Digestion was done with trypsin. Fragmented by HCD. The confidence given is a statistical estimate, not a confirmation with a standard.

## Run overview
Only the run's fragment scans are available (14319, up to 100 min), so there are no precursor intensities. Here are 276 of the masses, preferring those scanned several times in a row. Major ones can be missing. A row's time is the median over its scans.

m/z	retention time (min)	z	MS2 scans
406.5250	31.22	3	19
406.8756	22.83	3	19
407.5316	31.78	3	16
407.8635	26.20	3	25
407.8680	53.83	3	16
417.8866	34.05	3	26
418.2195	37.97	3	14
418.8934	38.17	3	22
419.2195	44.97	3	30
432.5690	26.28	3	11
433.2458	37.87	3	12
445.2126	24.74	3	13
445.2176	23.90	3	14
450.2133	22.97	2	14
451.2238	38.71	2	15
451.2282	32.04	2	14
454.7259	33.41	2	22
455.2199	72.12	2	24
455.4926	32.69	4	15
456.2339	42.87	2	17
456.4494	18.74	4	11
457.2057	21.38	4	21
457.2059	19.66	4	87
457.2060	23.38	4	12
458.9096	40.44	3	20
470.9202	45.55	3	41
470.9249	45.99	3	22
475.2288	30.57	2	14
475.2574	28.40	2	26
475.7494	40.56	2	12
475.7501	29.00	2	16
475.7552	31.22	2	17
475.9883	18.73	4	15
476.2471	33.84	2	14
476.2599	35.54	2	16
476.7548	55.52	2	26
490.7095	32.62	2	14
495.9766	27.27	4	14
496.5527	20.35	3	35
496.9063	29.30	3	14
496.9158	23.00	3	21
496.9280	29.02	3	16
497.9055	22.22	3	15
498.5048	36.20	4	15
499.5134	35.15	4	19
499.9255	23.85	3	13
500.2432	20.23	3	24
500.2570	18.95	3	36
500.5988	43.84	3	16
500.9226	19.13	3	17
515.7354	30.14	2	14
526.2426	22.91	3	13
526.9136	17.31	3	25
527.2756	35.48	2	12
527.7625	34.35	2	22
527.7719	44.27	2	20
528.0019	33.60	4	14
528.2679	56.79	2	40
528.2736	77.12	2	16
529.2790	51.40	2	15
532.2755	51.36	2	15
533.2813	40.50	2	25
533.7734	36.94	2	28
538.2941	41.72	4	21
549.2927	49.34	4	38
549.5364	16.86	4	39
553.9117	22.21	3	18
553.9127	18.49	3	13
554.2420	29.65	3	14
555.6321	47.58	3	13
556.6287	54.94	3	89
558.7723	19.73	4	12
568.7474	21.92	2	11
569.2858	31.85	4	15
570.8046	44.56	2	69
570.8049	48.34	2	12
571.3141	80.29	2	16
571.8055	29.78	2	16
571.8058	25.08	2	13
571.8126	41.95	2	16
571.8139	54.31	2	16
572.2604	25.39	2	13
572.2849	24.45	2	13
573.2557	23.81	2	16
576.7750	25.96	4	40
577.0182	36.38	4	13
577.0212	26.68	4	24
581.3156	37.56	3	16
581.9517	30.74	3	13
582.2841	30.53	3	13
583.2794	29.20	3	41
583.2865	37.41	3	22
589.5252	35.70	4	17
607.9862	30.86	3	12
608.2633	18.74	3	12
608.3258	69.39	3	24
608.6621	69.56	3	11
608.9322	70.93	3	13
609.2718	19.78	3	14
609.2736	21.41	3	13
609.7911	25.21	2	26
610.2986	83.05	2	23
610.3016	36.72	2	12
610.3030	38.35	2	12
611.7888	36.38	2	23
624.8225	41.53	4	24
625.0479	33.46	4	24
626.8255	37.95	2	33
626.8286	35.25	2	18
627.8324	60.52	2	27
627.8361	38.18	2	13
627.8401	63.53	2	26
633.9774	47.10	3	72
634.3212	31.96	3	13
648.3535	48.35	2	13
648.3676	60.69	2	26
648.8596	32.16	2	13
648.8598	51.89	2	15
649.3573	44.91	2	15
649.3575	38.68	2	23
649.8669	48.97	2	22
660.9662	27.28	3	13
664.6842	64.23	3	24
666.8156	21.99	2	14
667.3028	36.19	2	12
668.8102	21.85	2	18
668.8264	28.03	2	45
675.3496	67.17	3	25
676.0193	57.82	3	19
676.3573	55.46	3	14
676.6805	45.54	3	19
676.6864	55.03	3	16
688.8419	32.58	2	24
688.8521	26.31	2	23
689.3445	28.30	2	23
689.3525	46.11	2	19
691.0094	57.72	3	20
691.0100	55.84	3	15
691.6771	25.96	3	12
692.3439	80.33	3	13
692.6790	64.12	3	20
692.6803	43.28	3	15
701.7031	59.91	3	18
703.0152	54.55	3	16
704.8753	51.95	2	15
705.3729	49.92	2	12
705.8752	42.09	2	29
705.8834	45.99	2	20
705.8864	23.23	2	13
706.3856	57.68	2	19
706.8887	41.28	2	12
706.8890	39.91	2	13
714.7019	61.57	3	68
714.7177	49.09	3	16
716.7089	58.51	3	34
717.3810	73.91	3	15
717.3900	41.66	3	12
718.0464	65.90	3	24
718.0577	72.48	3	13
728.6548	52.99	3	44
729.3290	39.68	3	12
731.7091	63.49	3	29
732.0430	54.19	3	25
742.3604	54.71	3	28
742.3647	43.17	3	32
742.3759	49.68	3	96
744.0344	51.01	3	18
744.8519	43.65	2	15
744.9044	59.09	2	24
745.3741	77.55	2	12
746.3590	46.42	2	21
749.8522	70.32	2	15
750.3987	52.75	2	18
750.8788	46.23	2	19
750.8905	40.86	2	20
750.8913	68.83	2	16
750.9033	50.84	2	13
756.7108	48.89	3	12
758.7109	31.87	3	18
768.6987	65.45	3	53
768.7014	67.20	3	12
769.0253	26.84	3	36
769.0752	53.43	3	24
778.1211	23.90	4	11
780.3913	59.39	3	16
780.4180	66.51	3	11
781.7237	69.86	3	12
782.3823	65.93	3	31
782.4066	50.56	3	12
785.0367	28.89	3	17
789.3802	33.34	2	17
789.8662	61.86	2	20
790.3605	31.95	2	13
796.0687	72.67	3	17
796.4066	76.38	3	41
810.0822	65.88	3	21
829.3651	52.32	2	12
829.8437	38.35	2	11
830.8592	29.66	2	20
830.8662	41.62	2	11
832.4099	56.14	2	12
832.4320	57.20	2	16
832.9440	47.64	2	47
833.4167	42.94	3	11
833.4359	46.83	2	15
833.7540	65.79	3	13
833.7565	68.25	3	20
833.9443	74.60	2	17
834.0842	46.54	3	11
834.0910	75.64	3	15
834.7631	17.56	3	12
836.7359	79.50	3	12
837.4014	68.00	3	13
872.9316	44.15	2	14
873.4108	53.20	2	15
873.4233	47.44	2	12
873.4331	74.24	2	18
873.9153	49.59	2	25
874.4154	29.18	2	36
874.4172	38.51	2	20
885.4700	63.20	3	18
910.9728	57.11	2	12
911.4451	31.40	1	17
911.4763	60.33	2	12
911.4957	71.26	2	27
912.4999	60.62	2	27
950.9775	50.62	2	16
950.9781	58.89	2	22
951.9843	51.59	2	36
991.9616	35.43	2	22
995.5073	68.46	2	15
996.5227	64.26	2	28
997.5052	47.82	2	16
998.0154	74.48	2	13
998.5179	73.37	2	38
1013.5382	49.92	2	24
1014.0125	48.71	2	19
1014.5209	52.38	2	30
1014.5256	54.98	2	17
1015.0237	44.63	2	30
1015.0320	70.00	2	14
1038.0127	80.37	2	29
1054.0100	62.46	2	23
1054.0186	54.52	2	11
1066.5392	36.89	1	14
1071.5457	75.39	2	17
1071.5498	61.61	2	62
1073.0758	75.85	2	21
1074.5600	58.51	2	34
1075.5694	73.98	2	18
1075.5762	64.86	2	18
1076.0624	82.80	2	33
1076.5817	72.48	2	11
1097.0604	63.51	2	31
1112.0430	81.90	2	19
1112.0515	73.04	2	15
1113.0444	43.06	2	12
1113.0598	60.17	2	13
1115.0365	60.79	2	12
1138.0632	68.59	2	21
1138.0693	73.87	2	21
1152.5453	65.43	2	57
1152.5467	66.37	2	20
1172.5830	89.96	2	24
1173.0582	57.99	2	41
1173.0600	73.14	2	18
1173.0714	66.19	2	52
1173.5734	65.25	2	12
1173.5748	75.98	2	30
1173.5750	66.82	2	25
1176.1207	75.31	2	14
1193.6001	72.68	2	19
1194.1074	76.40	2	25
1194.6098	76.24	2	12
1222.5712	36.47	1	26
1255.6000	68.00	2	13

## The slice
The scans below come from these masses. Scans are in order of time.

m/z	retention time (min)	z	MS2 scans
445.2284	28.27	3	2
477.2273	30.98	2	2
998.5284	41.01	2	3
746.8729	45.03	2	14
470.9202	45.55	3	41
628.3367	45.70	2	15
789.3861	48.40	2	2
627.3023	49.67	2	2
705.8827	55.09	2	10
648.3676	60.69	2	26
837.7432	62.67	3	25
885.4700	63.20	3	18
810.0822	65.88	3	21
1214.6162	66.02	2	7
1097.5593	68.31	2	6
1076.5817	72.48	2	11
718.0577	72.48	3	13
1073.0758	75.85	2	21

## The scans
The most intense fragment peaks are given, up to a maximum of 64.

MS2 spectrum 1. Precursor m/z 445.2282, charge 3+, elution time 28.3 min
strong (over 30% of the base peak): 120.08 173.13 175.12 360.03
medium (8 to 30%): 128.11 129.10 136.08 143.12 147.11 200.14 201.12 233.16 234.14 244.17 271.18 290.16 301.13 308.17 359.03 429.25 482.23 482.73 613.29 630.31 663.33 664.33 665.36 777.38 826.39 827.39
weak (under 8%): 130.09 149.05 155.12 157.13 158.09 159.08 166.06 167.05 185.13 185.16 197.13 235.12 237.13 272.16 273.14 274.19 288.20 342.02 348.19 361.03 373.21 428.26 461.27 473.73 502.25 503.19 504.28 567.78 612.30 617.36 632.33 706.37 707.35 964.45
Sequence: SIAVHYSDLNSK
Probability: 99%
Fragment ions: y1 (147.11), y2 (234.14), y3 (348.19), y4 (461.27), y6 (663.33), y7 (826.39), y8++ (482.23), b2 (201.12), b3 (272.16), y1-H2O (129.10), y1-NH3 (130.09), a2 (173.13), a3 (244.17), internal-AVH (308.17), internal-HYSD (503.19), Y immonium (136.08)

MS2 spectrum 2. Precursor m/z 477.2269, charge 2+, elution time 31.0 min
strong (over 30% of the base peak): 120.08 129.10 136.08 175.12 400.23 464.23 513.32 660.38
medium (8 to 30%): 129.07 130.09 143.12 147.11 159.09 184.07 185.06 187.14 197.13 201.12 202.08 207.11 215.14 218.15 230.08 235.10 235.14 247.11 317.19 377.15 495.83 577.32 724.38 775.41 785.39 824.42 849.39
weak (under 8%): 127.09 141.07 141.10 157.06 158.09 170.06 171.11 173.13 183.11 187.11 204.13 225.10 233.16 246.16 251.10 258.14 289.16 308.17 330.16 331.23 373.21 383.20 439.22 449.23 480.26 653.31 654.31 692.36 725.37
Sequence: NDFIM[Oxidation]AAR
Probability: 99%
Fragment ions: y1 (175.12), y2 (246.16), y3 (317.19), y4 (464.23), y5 (577.32), y5++ (289.16), y6 (724.38), b2 (230.08), b3 (377.15), y1-NH3 (158.09), y4-CH4SO (400.23), y5-CH4SO (513.32), y6-CH4SO (660.38), y7-CH4SO (775.41), a2 (202.08), F immonium (120.08)

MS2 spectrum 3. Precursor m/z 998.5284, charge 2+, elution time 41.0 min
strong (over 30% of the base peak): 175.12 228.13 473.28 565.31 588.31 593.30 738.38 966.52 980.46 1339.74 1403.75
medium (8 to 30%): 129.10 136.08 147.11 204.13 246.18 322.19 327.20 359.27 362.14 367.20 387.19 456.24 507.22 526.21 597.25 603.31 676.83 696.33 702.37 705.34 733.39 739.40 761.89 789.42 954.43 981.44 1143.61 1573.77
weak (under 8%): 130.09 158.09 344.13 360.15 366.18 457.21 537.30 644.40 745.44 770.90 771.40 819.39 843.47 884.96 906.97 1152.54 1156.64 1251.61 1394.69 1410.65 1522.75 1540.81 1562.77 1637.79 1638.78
Sequence: VQVEHPVSEM[Oxidation]VTGIDIVK
Probability: 90%
Fragment ions: y1 (147.11), y2 (246.18), y3 (359.27), y6 (644.40), y7 (745.44), y13 (1403.75), y13++ (702.37), y14 (1540.81), y14++ (770.90), y16++ (884.96), b2 (228.13), b3 (327.20), b4 (456.24), b5 (593.30), b7 (789.42), b10 (1152.54), b11 (1251.61), b12++ (676.83), b13++ (705.34), b14 (1522.75), b14++ (761.89), b15 (1637.79), b15++ (819.39), y1-H2O (129.10), y1-NH3 (130.09), y13-CH4SO (1339.74), b7-H2O (771.40), b13-H2O++ (696.33), a5 (565.31), prec-CH4SO++ (966.52), internal-VEH (366.18), internal-TGID (387.19)

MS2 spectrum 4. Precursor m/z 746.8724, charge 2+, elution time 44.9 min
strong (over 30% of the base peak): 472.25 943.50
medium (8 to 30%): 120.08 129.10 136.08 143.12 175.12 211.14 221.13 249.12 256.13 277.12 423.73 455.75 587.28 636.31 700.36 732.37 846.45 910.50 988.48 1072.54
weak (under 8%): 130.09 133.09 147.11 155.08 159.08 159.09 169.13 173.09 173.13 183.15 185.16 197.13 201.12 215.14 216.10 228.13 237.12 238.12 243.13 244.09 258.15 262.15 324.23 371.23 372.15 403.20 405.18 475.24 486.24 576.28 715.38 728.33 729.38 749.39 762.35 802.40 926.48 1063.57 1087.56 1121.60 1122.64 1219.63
Sequence: ATTFEPPLGSGPYR
Probability: 99%
Fragment ions: y1 (175.12), y6 (636.31), y7 (749.39), y8 (846.45), y8++ (423.73), y9 (943.50), y9++ (472.25), y10 (1072.54), b2 (173.09), y7-NH3 (732.37), y9-NH3 (926.48), b2-H2O (155.08), b3-H2O (256.13), b4-H2O (403.20), internal-PL-CO (183.15), internal-PL (211.14), internal-TF-CO (221.13), internal-TF (249.12), internal-LGS (258.15), internal-FE (277.12), F immonium (120.08), Y immonium (136.08)

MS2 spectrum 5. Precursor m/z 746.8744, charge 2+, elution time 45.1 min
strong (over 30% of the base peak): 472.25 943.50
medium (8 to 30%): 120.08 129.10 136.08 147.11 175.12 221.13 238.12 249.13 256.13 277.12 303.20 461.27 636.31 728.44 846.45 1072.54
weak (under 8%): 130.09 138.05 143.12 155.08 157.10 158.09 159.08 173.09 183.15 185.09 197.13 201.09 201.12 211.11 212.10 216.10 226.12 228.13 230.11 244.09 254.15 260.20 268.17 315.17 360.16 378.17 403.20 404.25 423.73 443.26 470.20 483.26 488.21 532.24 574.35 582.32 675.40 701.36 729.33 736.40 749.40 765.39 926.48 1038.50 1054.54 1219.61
The same precursor as scan 4 and at about the same time. The peaks in common include that scan's y1, y6, y7, y8, y8++, y9, y9++ and y10.
Sequence: ATTFEPPLGSGPYR
Probability: 99%
Fragment ions: y1 (175.12), y6 (636.31), y7 (749.40), y8 (846.45), y8++ (423.73), y9 (943.50), y9++ (472.25), y10 (1072.54), y11 (1219.61), b2 (173.09), y1-NH3 (158.09), y10-H2O (1054.54), b2-H2O (155.08), b3-H2O (256.13), b4-H2O (403.20), b5-H2O (532.24), internal-TF-CO (221.13), internal-TF (249.13), internal-PLG (268.17), internal-FE (277.12), internal-LGSG (315.17), internal-TFE-H2O (360.16), internal-TFE (378.17), F immonium (120.08), Y immonium (136.08)

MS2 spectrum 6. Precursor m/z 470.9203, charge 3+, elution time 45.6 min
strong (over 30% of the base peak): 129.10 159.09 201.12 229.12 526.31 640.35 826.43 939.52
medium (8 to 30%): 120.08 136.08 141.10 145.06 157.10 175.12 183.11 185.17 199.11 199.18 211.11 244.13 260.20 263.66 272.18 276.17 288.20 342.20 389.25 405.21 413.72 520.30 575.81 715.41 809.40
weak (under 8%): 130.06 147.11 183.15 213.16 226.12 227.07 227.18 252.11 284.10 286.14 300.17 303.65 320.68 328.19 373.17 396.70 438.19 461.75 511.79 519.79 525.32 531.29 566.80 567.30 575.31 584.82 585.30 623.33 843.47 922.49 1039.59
Sequence: SGVEVIWNHITR
Probability: 99%
Fragment ions: y1 (175.12), y2 (276.17), y3 (389.25), y4 (526.31), y4++ (263.66), y5 (640.35), y5++ (320.68), y6 (826.43), y6++ (413.72), y7 (939.52), y8++ (519.79), b2 (145.06), b3 (244.13), b4 (373.17), y5-NH3 (623.33), y6-NH3 (809.40), y6-NH3++ (405.21), y7-NH3 (922.49), y7-NH3++ (461.75), y9-H2O++ (575.31), b3-H2O (226.12), internal-GV-CO (129.10), internal-GV (157.10), internal-VI-CO (185.17), internal-VE-CO (201.12), internal-VE-H2O (211.11), internal-VI (213.16), internal-VE (229.12), internal-NH (252.11), internal-IW-CO (272.18), internal-GVE (286.14), internal-IW (300.17), internal-VEV (328.19), internal-EVI (342.20), internal-WNH (438.19), W immonium (159.09)

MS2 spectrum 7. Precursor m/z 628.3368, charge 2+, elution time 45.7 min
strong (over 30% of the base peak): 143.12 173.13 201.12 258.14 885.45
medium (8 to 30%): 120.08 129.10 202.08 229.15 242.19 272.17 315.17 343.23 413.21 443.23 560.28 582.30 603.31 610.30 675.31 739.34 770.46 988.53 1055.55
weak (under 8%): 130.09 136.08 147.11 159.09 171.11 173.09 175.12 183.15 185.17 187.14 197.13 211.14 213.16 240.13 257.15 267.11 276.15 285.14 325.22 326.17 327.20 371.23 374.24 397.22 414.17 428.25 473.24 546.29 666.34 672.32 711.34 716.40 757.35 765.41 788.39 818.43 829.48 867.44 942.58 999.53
Sequence: SLGIPLDFHEK
Probability: 99%
Fragment ions: y1 (147.11), y2 (276.15), y3 (413.21), y4 (560.28), y5 (675.31), y6 (788.39), y7 (885.45), y7++ (443.23), y9 (1055.55), b2 (201.12), b3 (258.14), b4 (371.23), y1-H2O (129.10), y1-NH3 (130.09), y7-H2O (867.44), b3-H2O (240.13), a2 (173.13), a4 (343.23), internal-LG-CO (143.12), internal-LG (171.11), internal-IP-CO (183.15), internal-IP (211.14), internal-HE (267.11), internal-FH (285.14), internal-PLD (326.17), internal-PLDF (473.24), internal-PLDFH (610.30), internal-PLDFHE (739.34), F immonium (120.08)

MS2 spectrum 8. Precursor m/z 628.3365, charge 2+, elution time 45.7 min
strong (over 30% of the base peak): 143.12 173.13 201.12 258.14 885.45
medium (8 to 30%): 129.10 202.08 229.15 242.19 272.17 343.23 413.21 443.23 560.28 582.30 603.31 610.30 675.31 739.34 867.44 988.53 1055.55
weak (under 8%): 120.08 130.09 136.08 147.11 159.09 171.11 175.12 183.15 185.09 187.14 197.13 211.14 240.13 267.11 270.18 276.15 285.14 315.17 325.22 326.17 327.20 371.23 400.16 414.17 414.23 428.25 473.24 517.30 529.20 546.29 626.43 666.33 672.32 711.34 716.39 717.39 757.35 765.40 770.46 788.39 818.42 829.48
Same precursor as scan 7 and at about the same time. Recurring here: scan 7's y2, y3, y4, y5, y6, y7, y7++ and y9.
Sequence: SLGIPLDFHEK
Probability: 99%
Fragment ions: y1 (147.11), y2 (276.15), y3 (413.21), y4 (560.28), y5 (675.31), y6 (788.39), y7 (885.45), y7++ (443.23), y9 (1055.55), b2 (201.12), b3 (258.14), b4 (371.23), y1-H2O (129.10), y1-NH3 (130.09), y7-H2O (867.44), b3-H2O (240.13), a2 (173.13), a4 (343.23), internal-LG-CO (143.12), internal-LG (171.11), internal-IP-CO (183.15), internal-IP (211.14), internal-HE (267.11), internal-FH (285.14), internal-PLD (326.17), internal-DFH (400.16), internal-PLDF (473.24), internal-DFHE (529.20), internal-PLDFH (610.30), internal-PLDFHE (739.34), F immonium (120.08)

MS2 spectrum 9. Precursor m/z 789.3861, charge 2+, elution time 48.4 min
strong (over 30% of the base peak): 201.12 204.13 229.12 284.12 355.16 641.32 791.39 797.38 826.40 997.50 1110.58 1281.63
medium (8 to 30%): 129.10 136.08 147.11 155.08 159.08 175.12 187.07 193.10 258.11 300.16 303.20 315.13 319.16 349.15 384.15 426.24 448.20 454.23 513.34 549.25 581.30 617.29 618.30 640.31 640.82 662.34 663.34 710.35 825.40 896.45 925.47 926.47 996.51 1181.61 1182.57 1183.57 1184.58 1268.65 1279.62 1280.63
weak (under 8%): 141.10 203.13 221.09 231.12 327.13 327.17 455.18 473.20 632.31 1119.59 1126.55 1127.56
Sequence: DLAPGEAVYITEDGK
Probability: 99%
Fragment ions: y1 (147.11), y2 (204.13), y3 (319.16), y4 (448.20), y5 (549.25), y6 (662.34), y7 (825.40), b2 (229.12), b3 (300.16), b5 (454.23), y1-H2O (129.10), a2 (201.12), a5 (426.24), internal-GEA (258.11), internal-PGE (284.12), internal-APGE (355.16), internal-PGEAVY (617.29), Y immonium (136.08)

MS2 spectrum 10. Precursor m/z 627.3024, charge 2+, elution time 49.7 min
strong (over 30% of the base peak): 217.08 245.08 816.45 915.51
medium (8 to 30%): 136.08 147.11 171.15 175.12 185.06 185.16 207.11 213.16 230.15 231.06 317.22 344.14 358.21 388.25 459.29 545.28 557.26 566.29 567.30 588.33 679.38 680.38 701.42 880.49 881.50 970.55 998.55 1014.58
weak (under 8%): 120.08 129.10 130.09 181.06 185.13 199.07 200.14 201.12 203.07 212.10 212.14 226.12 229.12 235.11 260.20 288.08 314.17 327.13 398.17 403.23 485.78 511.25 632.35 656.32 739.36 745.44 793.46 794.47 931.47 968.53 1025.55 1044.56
Sequence: DDGSSLIYIDR
Probability: 90%
Fragment ions: y1 (175.12), y3 (403.23), y4 (566.29), y5 (679.38), b2 (231.06), b3 (288.08), a2 (203.07), Y immonium (136.08)

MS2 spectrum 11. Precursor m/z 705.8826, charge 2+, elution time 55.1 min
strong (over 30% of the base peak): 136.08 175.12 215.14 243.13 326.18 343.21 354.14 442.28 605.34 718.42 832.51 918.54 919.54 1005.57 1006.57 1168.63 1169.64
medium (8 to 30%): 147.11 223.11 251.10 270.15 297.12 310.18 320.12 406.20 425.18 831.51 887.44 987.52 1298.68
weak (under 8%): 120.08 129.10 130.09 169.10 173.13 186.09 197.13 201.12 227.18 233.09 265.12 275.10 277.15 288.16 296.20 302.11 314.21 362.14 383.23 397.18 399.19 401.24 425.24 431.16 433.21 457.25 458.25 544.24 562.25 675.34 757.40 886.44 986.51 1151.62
Sequence: LEYSSLLYVPAR
Probability: 99%
Fragment ions: y1 (175.12), y3 (343.21), y4 (442.28), y5 (605.34), y6 (718.42), y7 (831.51), y8 (918.54), y9 (1005.57), y10 (1168.63), b2 (243.13), b3 (406.20), y3-NH3 (326.18), b5-H2O (562.25), b6-H2O (675.34), a2 (215.14), internal-PA (169.10), internal-SL-CO (173.13), internal-VP (197.13), internal-SL (201.12), internal-YS-CO (223.11), internal-LL (227.18), internal-YS-H2O (233.09), internal-YS (251.10), internal-SSL-H2O (270.15), internal-LY (277.15), internal-SSL (288.16), internal-SLL-H2O (296.20), internal-SLL (314.21), internal-SSLL (401.24), Y immonium (136.08)

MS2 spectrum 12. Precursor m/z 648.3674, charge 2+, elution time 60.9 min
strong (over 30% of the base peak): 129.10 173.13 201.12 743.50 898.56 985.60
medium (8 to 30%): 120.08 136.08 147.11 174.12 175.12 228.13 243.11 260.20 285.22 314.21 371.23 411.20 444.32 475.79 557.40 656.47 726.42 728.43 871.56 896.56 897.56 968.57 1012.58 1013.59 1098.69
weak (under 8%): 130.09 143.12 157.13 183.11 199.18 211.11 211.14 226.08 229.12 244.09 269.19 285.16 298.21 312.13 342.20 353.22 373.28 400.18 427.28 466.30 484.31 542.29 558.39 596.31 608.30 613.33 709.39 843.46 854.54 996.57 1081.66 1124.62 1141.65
Sequence: IGNDQGVAPAILK
Probability: 80%
Fragment ions: y1 (147.11), y2 (260.20), y3 (373.28), y4 (444.32), y9 (896.56), b3 (285.16), b4 (400.18), y1-H2O (129.10), y1-NH3 (130.09), a2 (143.12)

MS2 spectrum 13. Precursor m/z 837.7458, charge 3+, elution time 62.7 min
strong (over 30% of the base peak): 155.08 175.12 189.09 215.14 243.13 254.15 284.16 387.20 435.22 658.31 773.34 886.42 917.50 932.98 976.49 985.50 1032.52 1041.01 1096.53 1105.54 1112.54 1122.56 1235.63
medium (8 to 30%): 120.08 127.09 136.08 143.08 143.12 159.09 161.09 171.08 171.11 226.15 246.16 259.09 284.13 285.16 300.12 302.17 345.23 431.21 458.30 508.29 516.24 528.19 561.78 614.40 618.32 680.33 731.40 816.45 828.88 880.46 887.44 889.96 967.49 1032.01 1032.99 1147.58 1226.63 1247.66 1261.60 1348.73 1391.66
Sequence: STLEESSNSDLLLHVIDAAEPDR
Probability: 99%
Fragment ions: y1 (175.12), y3 (387.20), y4 (516.24), y6 (658.31), y7 (773.34), y8 (886.42), y9 (985.50), y10 (1122.56), y10++ (561.78), y11 (1235.63), y11++ (618.32), y12 (1348.73), y13++ (731.40), y17++ (932.98), y18++ (976.49), y19++ (1041.01), y20++ (1105.54), b2 (189.09), b3 (302.17), b4 (431.21), y9-H2O (967.49), y16-H2O++ (880.46), y19-H2O++ (1032.01), y19-NH3++ (1032.52), y20-H2O++ (1096.53), b2-H2O (171.08), b3-H2O (284.16), a2 (161.09), internal-AA (143.08), internal-TL (215.14), internal-LE (243.13), internal-EE (259.09)

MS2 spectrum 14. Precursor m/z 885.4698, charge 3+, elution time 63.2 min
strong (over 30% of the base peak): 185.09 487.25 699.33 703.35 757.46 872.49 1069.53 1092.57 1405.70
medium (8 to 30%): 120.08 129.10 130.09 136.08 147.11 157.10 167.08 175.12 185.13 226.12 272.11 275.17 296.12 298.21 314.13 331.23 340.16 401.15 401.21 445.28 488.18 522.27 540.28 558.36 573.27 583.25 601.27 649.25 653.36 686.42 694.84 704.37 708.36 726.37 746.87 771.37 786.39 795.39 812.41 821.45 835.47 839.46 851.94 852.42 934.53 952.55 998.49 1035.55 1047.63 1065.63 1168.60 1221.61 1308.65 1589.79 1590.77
Sequence: VSLGGPQSILLPSPSEGYDAQLNAIK
Probability: 99%
Fragment ions: y1 (147.11), y3 (331.23), y4 (445.28), y5 (558.36), y6 (686.42), y7 (757.46), y8 (872.49), y9 (1035.55), y10 (1092.57), y11 (1221.61), y12 (1308.65), y13 (1405.70), y13++ (703.35), y14++ (746.87), y15 (1589.79), y15++ (795.39), y16++ (851.94), b8 (726.37), b9 (839.46), b10 (952.55), b11 (1065.63), y1-H2O (129.10), y1-NH3 (130.09), y13-NH3++ (694.84), y15-H2O++ (786.39), b8-H2O (708.36), b9-H2O (821.45), b10-H2O (934.53), b11-H2O (1047.63), internal-PS-CO (157.10), internal-PS-H2O (167.08), internal-PS (185.09), internal-AI (185.13), internal-PQ (226.12), internal-PSE-H2O (296.12), internal-PSE (314.13), internal-PSEGYD (649.25), Y immonium (136.08)

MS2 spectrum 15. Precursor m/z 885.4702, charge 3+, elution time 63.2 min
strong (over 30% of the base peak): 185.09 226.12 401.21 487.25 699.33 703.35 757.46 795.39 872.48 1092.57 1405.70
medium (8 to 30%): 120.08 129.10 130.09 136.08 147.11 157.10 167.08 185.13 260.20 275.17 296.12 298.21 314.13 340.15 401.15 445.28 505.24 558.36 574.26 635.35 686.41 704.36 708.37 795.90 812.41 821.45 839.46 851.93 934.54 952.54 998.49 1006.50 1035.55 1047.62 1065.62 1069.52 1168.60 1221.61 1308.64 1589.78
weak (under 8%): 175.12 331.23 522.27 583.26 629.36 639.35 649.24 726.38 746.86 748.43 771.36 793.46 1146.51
Same precursor as scan 14 and at about the same time. The peaks in common include that scan's y11, y12, y13, y13++, y14++, y15, y15++ and y16++.
Sequence: VSLGGPQSILLPSPSEGYDAQLNAIK
Probability: 99%
Fragment ions: y1 (147.11), y2 (260.20), y3 (331.23), y4 (445.28), y5 (558.36), y6 (686.41), y7 (757.46), y8 (872.48), y9 (1035.55), y10 (1092.57), y11 (1221.61), y12 (1308.64), y13 (1405.70), y13++ (703.35), y14++ (746.86), y15 (1589.78), y15++ (795.39), y16++ (851.93), b7 (639.35), b8 (726.38), b9 (839.46), b10 (952.54), b11 (1065.62), y1-H2O (129.10), y1-NH3 (130.09), b8-H2O (708.37), b9-H2O (821.45), b10-H2O (934.54), b11-H2O (1047.62), internal-PS-CO (157.10), internal-PS-H2O (167.08), internal-PS (185.09), internal-AI (185.13), internal-PQ (226.12), internal-PSE-H2O (296.12), internal-PSE (314.13), internal-PSEGYD (649.24), Y immonium (136.08)

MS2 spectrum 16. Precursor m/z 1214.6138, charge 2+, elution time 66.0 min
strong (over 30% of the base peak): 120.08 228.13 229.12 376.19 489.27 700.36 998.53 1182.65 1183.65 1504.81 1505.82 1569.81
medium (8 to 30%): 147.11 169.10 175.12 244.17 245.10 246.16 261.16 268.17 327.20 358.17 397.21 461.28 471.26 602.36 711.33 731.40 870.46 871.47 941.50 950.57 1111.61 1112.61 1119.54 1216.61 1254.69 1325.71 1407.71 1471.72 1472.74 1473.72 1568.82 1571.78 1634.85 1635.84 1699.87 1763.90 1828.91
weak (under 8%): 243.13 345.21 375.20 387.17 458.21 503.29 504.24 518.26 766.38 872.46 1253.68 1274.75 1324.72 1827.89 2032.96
Sequence: EVFLIEEPM[Oxidation]AAAIGAGLPVEEAR
Probability: 90%
Fragment ions: y1 (175.12), y2 (246.16), y3 (375.20), y4 (504.24), y6 (700.36), y8 (870.46), y9 (941.50), y10 (998.53), y11 (1111.61), y12 (1182.65), y13 (1253.68), y14 (1324.72), y16 (1568.82), b2 (229.12), b3 (376.19), b4 (489.27), b5 (602.36), b6 (731.40), y16-CH4SO (1504.81), b3-H2O (358.17), b4-H2O (471.26), internal-IE (243.13), internal-PM[Oxidation] (245.10), internal-FL (261.16), internal-GLP (268.17), internal-AAAI (327.20), internal-PM[Oxidation]AA (387.17), internal-PM[Oxidation]AAA (458.21), F immonium (120.08), y8 isotope (871.47), y11 isotope (1112.61), y12 isotope (1183.65)

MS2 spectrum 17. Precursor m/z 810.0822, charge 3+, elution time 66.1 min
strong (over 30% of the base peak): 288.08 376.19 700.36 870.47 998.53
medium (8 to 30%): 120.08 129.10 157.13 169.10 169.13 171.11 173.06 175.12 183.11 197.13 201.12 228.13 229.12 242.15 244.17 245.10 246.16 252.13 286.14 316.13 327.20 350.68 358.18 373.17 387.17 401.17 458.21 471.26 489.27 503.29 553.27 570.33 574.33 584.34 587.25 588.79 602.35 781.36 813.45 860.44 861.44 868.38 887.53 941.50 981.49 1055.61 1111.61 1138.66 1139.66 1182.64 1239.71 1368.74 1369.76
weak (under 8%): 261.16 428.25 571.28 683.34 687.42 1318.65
The same neutral mass as scan 16, in a different charge state and at about the same time. Shared peaks include scan 16's y1, y2, y6, y8, y9, y10, y11 and y12.
Sequence: EVFLIEEPM[Oxidation]AAAIGAGLPVEEAR
Probability: 99%
Fragment ions: y1 (175.12), y2 (246.16), y6 (700.36), y6++ (350.68), y7 (813.45), y8 (870.47), y9 (941.50), y9++ (471.26), y10 (998.53), y11 (1111.61), y12 (1182.64), b2 (229.12), b3 (376.19), b4 (489.27), b5 (602.35), b7 (860.44), y6-NH3 (683.34), y10-NH3 (981.49), b3-H2O (358.18), b5-H2O (584.34), a2 (201.12), internal-PV-CO (169.13), internal-IG (171.11), internal-PV (197.13), internal-AIG (242.15), internal-PM[Oxidation] (245.10), internal-FL (261.16), internal-PM[Oxidation]A (316.13), internal-AAAI (327.20), internal-PM[Oxidation]AA (387.17), internal-PM[Oxidation]AAA (458.21), internal-FLIE (503.29), F immonium (120.08)

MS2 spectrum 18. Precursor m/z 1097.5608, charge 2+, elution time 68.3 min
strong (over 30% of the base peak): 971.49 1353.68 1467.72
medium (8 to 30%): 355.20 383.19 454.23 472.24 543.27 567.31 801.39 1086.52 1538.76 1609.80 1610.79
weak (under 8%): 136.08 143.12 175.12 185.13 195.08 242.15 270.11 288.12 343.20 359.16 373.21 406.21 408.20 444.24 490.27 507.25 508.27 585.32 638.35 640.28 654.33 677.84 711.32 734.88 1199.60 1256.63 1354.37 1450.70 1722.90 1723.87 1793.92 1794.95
Sequence: ETGIALAANPGIDGLFFTGSSR
Probability: 99%
Fragment ions: y1 (175.12), y4 (406.21), y5 (507.25), y6 (654.33), y7 (801.39), y9 (971.49), y10 (1086.52), y11 (1199.60), y12 (1256.63), y13 (1353.68), y14 (1467.72), y15 (1538.76), y16 (1609.80), y17 (1722.90), y18 (1793.92), b3 (288.12), b5 (472.24), b6 (585.32), y14-NH3 (1450.70), b3-H2O (270.11), b4-H2O (383.19), b5-H2O (454.23), b6-H2O (567.31), b7-H2O (638.35), internal-IA (185.13), internal-GIA (242.15), internal-TGIA (343.20), y16 isotope (1610.79)

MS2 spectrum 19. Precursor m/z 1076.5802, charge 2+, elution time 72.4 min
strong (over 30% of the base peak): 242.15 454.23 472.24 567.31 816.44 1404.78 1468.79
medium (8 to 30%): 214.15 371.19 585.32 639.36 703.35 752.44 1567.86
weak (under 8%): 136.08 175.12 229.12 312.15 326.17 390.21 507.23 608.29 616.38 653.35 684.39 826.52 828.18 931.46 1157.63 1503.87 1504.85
Sequence: [Carbamidomethyl]-ALETLVPVDIIDLPVGM[Oxidation]QR
Probability: 75%
Fragment ions: y1 (175.12), y4 (507.23), y6 (703.35), y7 (816.44), y8 (931.46), y10 (1157.63), y13 (1468.79), y14 (1567.86), b2 (242.15), b3 (371.19), b4 (472.24), b5 (585.32), b6 (684.39), y6-CH4SO (639.36), y7-CH4SO (752.44), y13-CH4SO (1404.78), b4-H2O (454.23), b5-H2O (567.31), a2 (214.15), internal-DI (229.12), internal-PVD (312.15), internal-DLP (326.17), internal-PVDIID (653.35)

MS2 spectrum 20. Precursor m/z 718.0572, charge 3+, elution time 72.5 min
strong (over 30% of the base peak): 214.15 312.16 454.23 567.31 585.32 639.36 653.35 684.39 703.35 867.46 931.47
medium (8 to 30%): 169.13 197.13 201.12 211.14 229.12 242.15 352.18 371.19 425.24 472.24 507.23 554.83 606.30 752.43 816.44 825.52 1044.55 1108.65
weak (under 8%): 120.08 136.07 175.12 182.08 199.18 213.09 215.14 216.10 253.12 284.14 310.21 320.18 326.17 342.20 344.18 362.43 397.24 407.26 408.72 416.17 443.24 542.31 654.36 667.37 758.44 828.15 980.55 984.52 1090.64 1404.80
Sequence: [Carbamidomethyl]-ALETLVPVDIIDLPVGM[Oxidation]QR
Probability: 75%
Fragment ions: y1 (175.12), y4 (507.23), y5 (606.30), y6 (703.35), y6++ (352.18), y7 (816.44), y7++ (408.72), y8 (931.47), y9 (1044.55), b2 (242.15), b3 (371.19), b4 (472.24), b5 (585.32), b6 (684.39), y5-CH4SO (542.31), y6-CH4SO (639.36), y6-CH4SO++ (320.18), y8-CH4SO (867.46), y9-CH4SO (980.55), b4-H2O (454.23), b5-H2O (567.31), a2 (214.15), internal-VP-CO (169.13), internal-VP (197.13), internal-DI-CO (201.12), internal-LP (211.14), internal-TL (215.14), internal-DI (229.12), internal-LVP (310.21), internal-PVD (312.16), internal-DLP (326.17), internal-DII (342.20), internal-LET (344.18), internal-PVDI (425.24), internal-PVDIID (653.35)

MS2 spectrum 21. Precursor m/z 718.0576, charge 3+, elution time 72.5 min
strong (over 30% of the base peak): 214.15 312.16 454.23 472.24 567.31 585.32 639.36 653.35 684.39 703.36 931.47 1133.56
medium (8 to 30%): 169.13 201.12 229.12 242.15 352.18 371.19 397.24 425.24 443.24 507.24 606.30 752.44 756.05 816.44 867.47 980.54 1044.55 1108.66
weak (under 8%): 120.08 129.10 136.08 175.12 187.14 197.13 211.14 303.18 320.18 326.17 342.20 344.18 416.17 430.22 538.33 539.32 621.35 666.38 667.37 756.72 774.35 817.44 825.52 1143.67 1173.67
Sequence: [Carbamidomethyl]-ALETLVPVDIIDLPVGM[Oxidation]QR
Probability: 75%
Fragment ions: y1 (175.12), y2 (303.18), y4 (507.24), y5 (606.30), y6 (703.36), y6++ (352.18), y7 (816.44), y8 (931.47), y9 (1044.55), b2 (242.15), b3 (371.19), b4 (472.24), b5 (585.32), b6 (684.39), y4-CH4SO (443.24), y6-CH4SO (639.36), y6-CH4SO++ (320.18), y7-CH4SO (752.44), b4-H2O (454.23), b5-H2O (567.31), b6-H2O (666.38), a2 (214.15), internal-VP-CO (169.13), internal-VP (197.13), internal-DI-CO (201.12), internal-LP (211.14), internal-DI (229.12), internal-PVD (312.16), internal-DLP (326.17), internal-DII (342.20), internal-LET (344.18), internal-PVDI (425.24), internal-PVDII (538.33), internal-PVDIID (653.35)

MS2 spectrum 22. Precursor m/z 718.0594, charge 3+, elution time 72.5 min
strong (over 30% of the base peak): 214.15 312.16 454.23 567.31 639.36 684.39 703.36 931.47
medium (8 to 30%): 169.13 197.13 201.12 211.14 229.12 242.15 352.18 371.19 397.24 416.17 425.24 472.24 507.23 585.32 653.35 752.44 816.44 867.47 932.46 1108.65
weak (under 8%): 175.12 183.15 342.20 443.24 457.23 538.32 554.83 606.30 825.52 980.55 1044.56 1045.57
Sequence: [Carbamidomethyl]-ALETLVPVDIIDLPVGM[Oxidation]QR
Probability: 75%
Fragment ions: y1 (175.12), y4 (507.23), y5 (606.30), y6 (703.36), y6++ (352.18), y7 (816.44), y8 (931.47), y9 (1044.56), b2 (242.15), b3 (371.19), b4 (472.24), b5 (585.32), b6 (684.39), y4-CH4SO (443.24), y6-CH4SO (639.36), y8-CH4SO (867.47), y8-H2O++ (457.23), y9-CH4SO (980.55), b4-H2O (454.23), b5-H2O (567.31), a2 (214.15), internal-VP-CO (169.13), internal-LP-CO (183.15), internal-VP (197.13), internal-DI-CO (201.12), internal-LP (211.14), internal-DI (229.12), internal-PVD (312.16), internal-DII (342.20), internal-PVDI (425.24), internal-PVDII (538.32), internal-PVDIID (653.35)

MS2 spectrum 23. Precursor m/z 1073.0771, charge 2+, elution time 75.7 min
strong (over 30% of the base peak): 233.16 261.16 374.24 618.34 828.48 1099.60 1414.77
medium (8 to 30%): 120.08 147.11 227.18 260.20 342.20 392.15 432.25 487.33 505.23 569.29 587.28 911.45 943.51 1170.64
Sequence: FILLDEPFAGVDPISVGDIK
Probability: 99%
Fragment ions: y1 (147.11), y2 (260.20), y4 (432.25), y6 (618.34), y8 (828.48), y9 (943.51), y11 (1099.60), y12 (1170.64), y14 (1414.77), b2 (261.16), b3 (374.24), b4 (487.33), a2 (233.16), internal-IL (227.18), internal-LLD (342.20), internal-PISVGD (569.29), internal-PFAGVD (587.28), F immonium (120.08)

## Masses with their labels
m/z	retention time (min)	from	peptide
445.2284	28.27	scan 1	SIAVHYSDLNSK
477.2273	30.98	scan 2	NDFIM[Oxidation]AAR
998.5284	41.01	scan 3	VQVEHPVSEM[Oxidation]VTGIDIVK
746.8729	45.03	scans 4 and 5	ATTFEPPLGSGPYR
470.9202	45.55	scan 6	SGVEVIWNHITR
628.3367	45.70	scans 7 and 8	SLGIPLDFHEK
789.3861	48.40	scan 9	DLAPGEAVYITEDGK
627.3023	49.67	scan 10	DDGSSLIYIDR
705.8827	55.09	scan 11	LEYSSLLYVPAR
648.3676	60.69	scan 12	IGNDQGVAPAILK (uncertain)
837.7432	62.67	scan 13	STLEESSNSDLLLHVIDAAEPDR
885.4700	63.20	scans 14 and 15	VSLGGPQSILLPSPSEGYDAQLNAIK
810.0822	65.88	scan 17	EVFLIEEPM[Oxidation]AAAIGAGLPVEEAR
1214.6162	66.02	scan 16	EVFLIEEPM[Oxidation]AAAIGAGLPVEEAR
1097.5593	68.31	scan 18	ETGIALAANPGIDGLFFTGSSR
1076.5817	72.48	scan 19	[Carbamidomethyl]-ALETLVPVDIIDLPVGM[Oxidation]QR (uncertain)
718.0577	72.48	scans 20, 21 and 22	[Carbamidomethyl]-ALETLVPVDIIDLPVGM[Oxidation]QR (uncertain)
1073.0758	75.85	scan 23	FILLDEPFAGVDPISVGDIK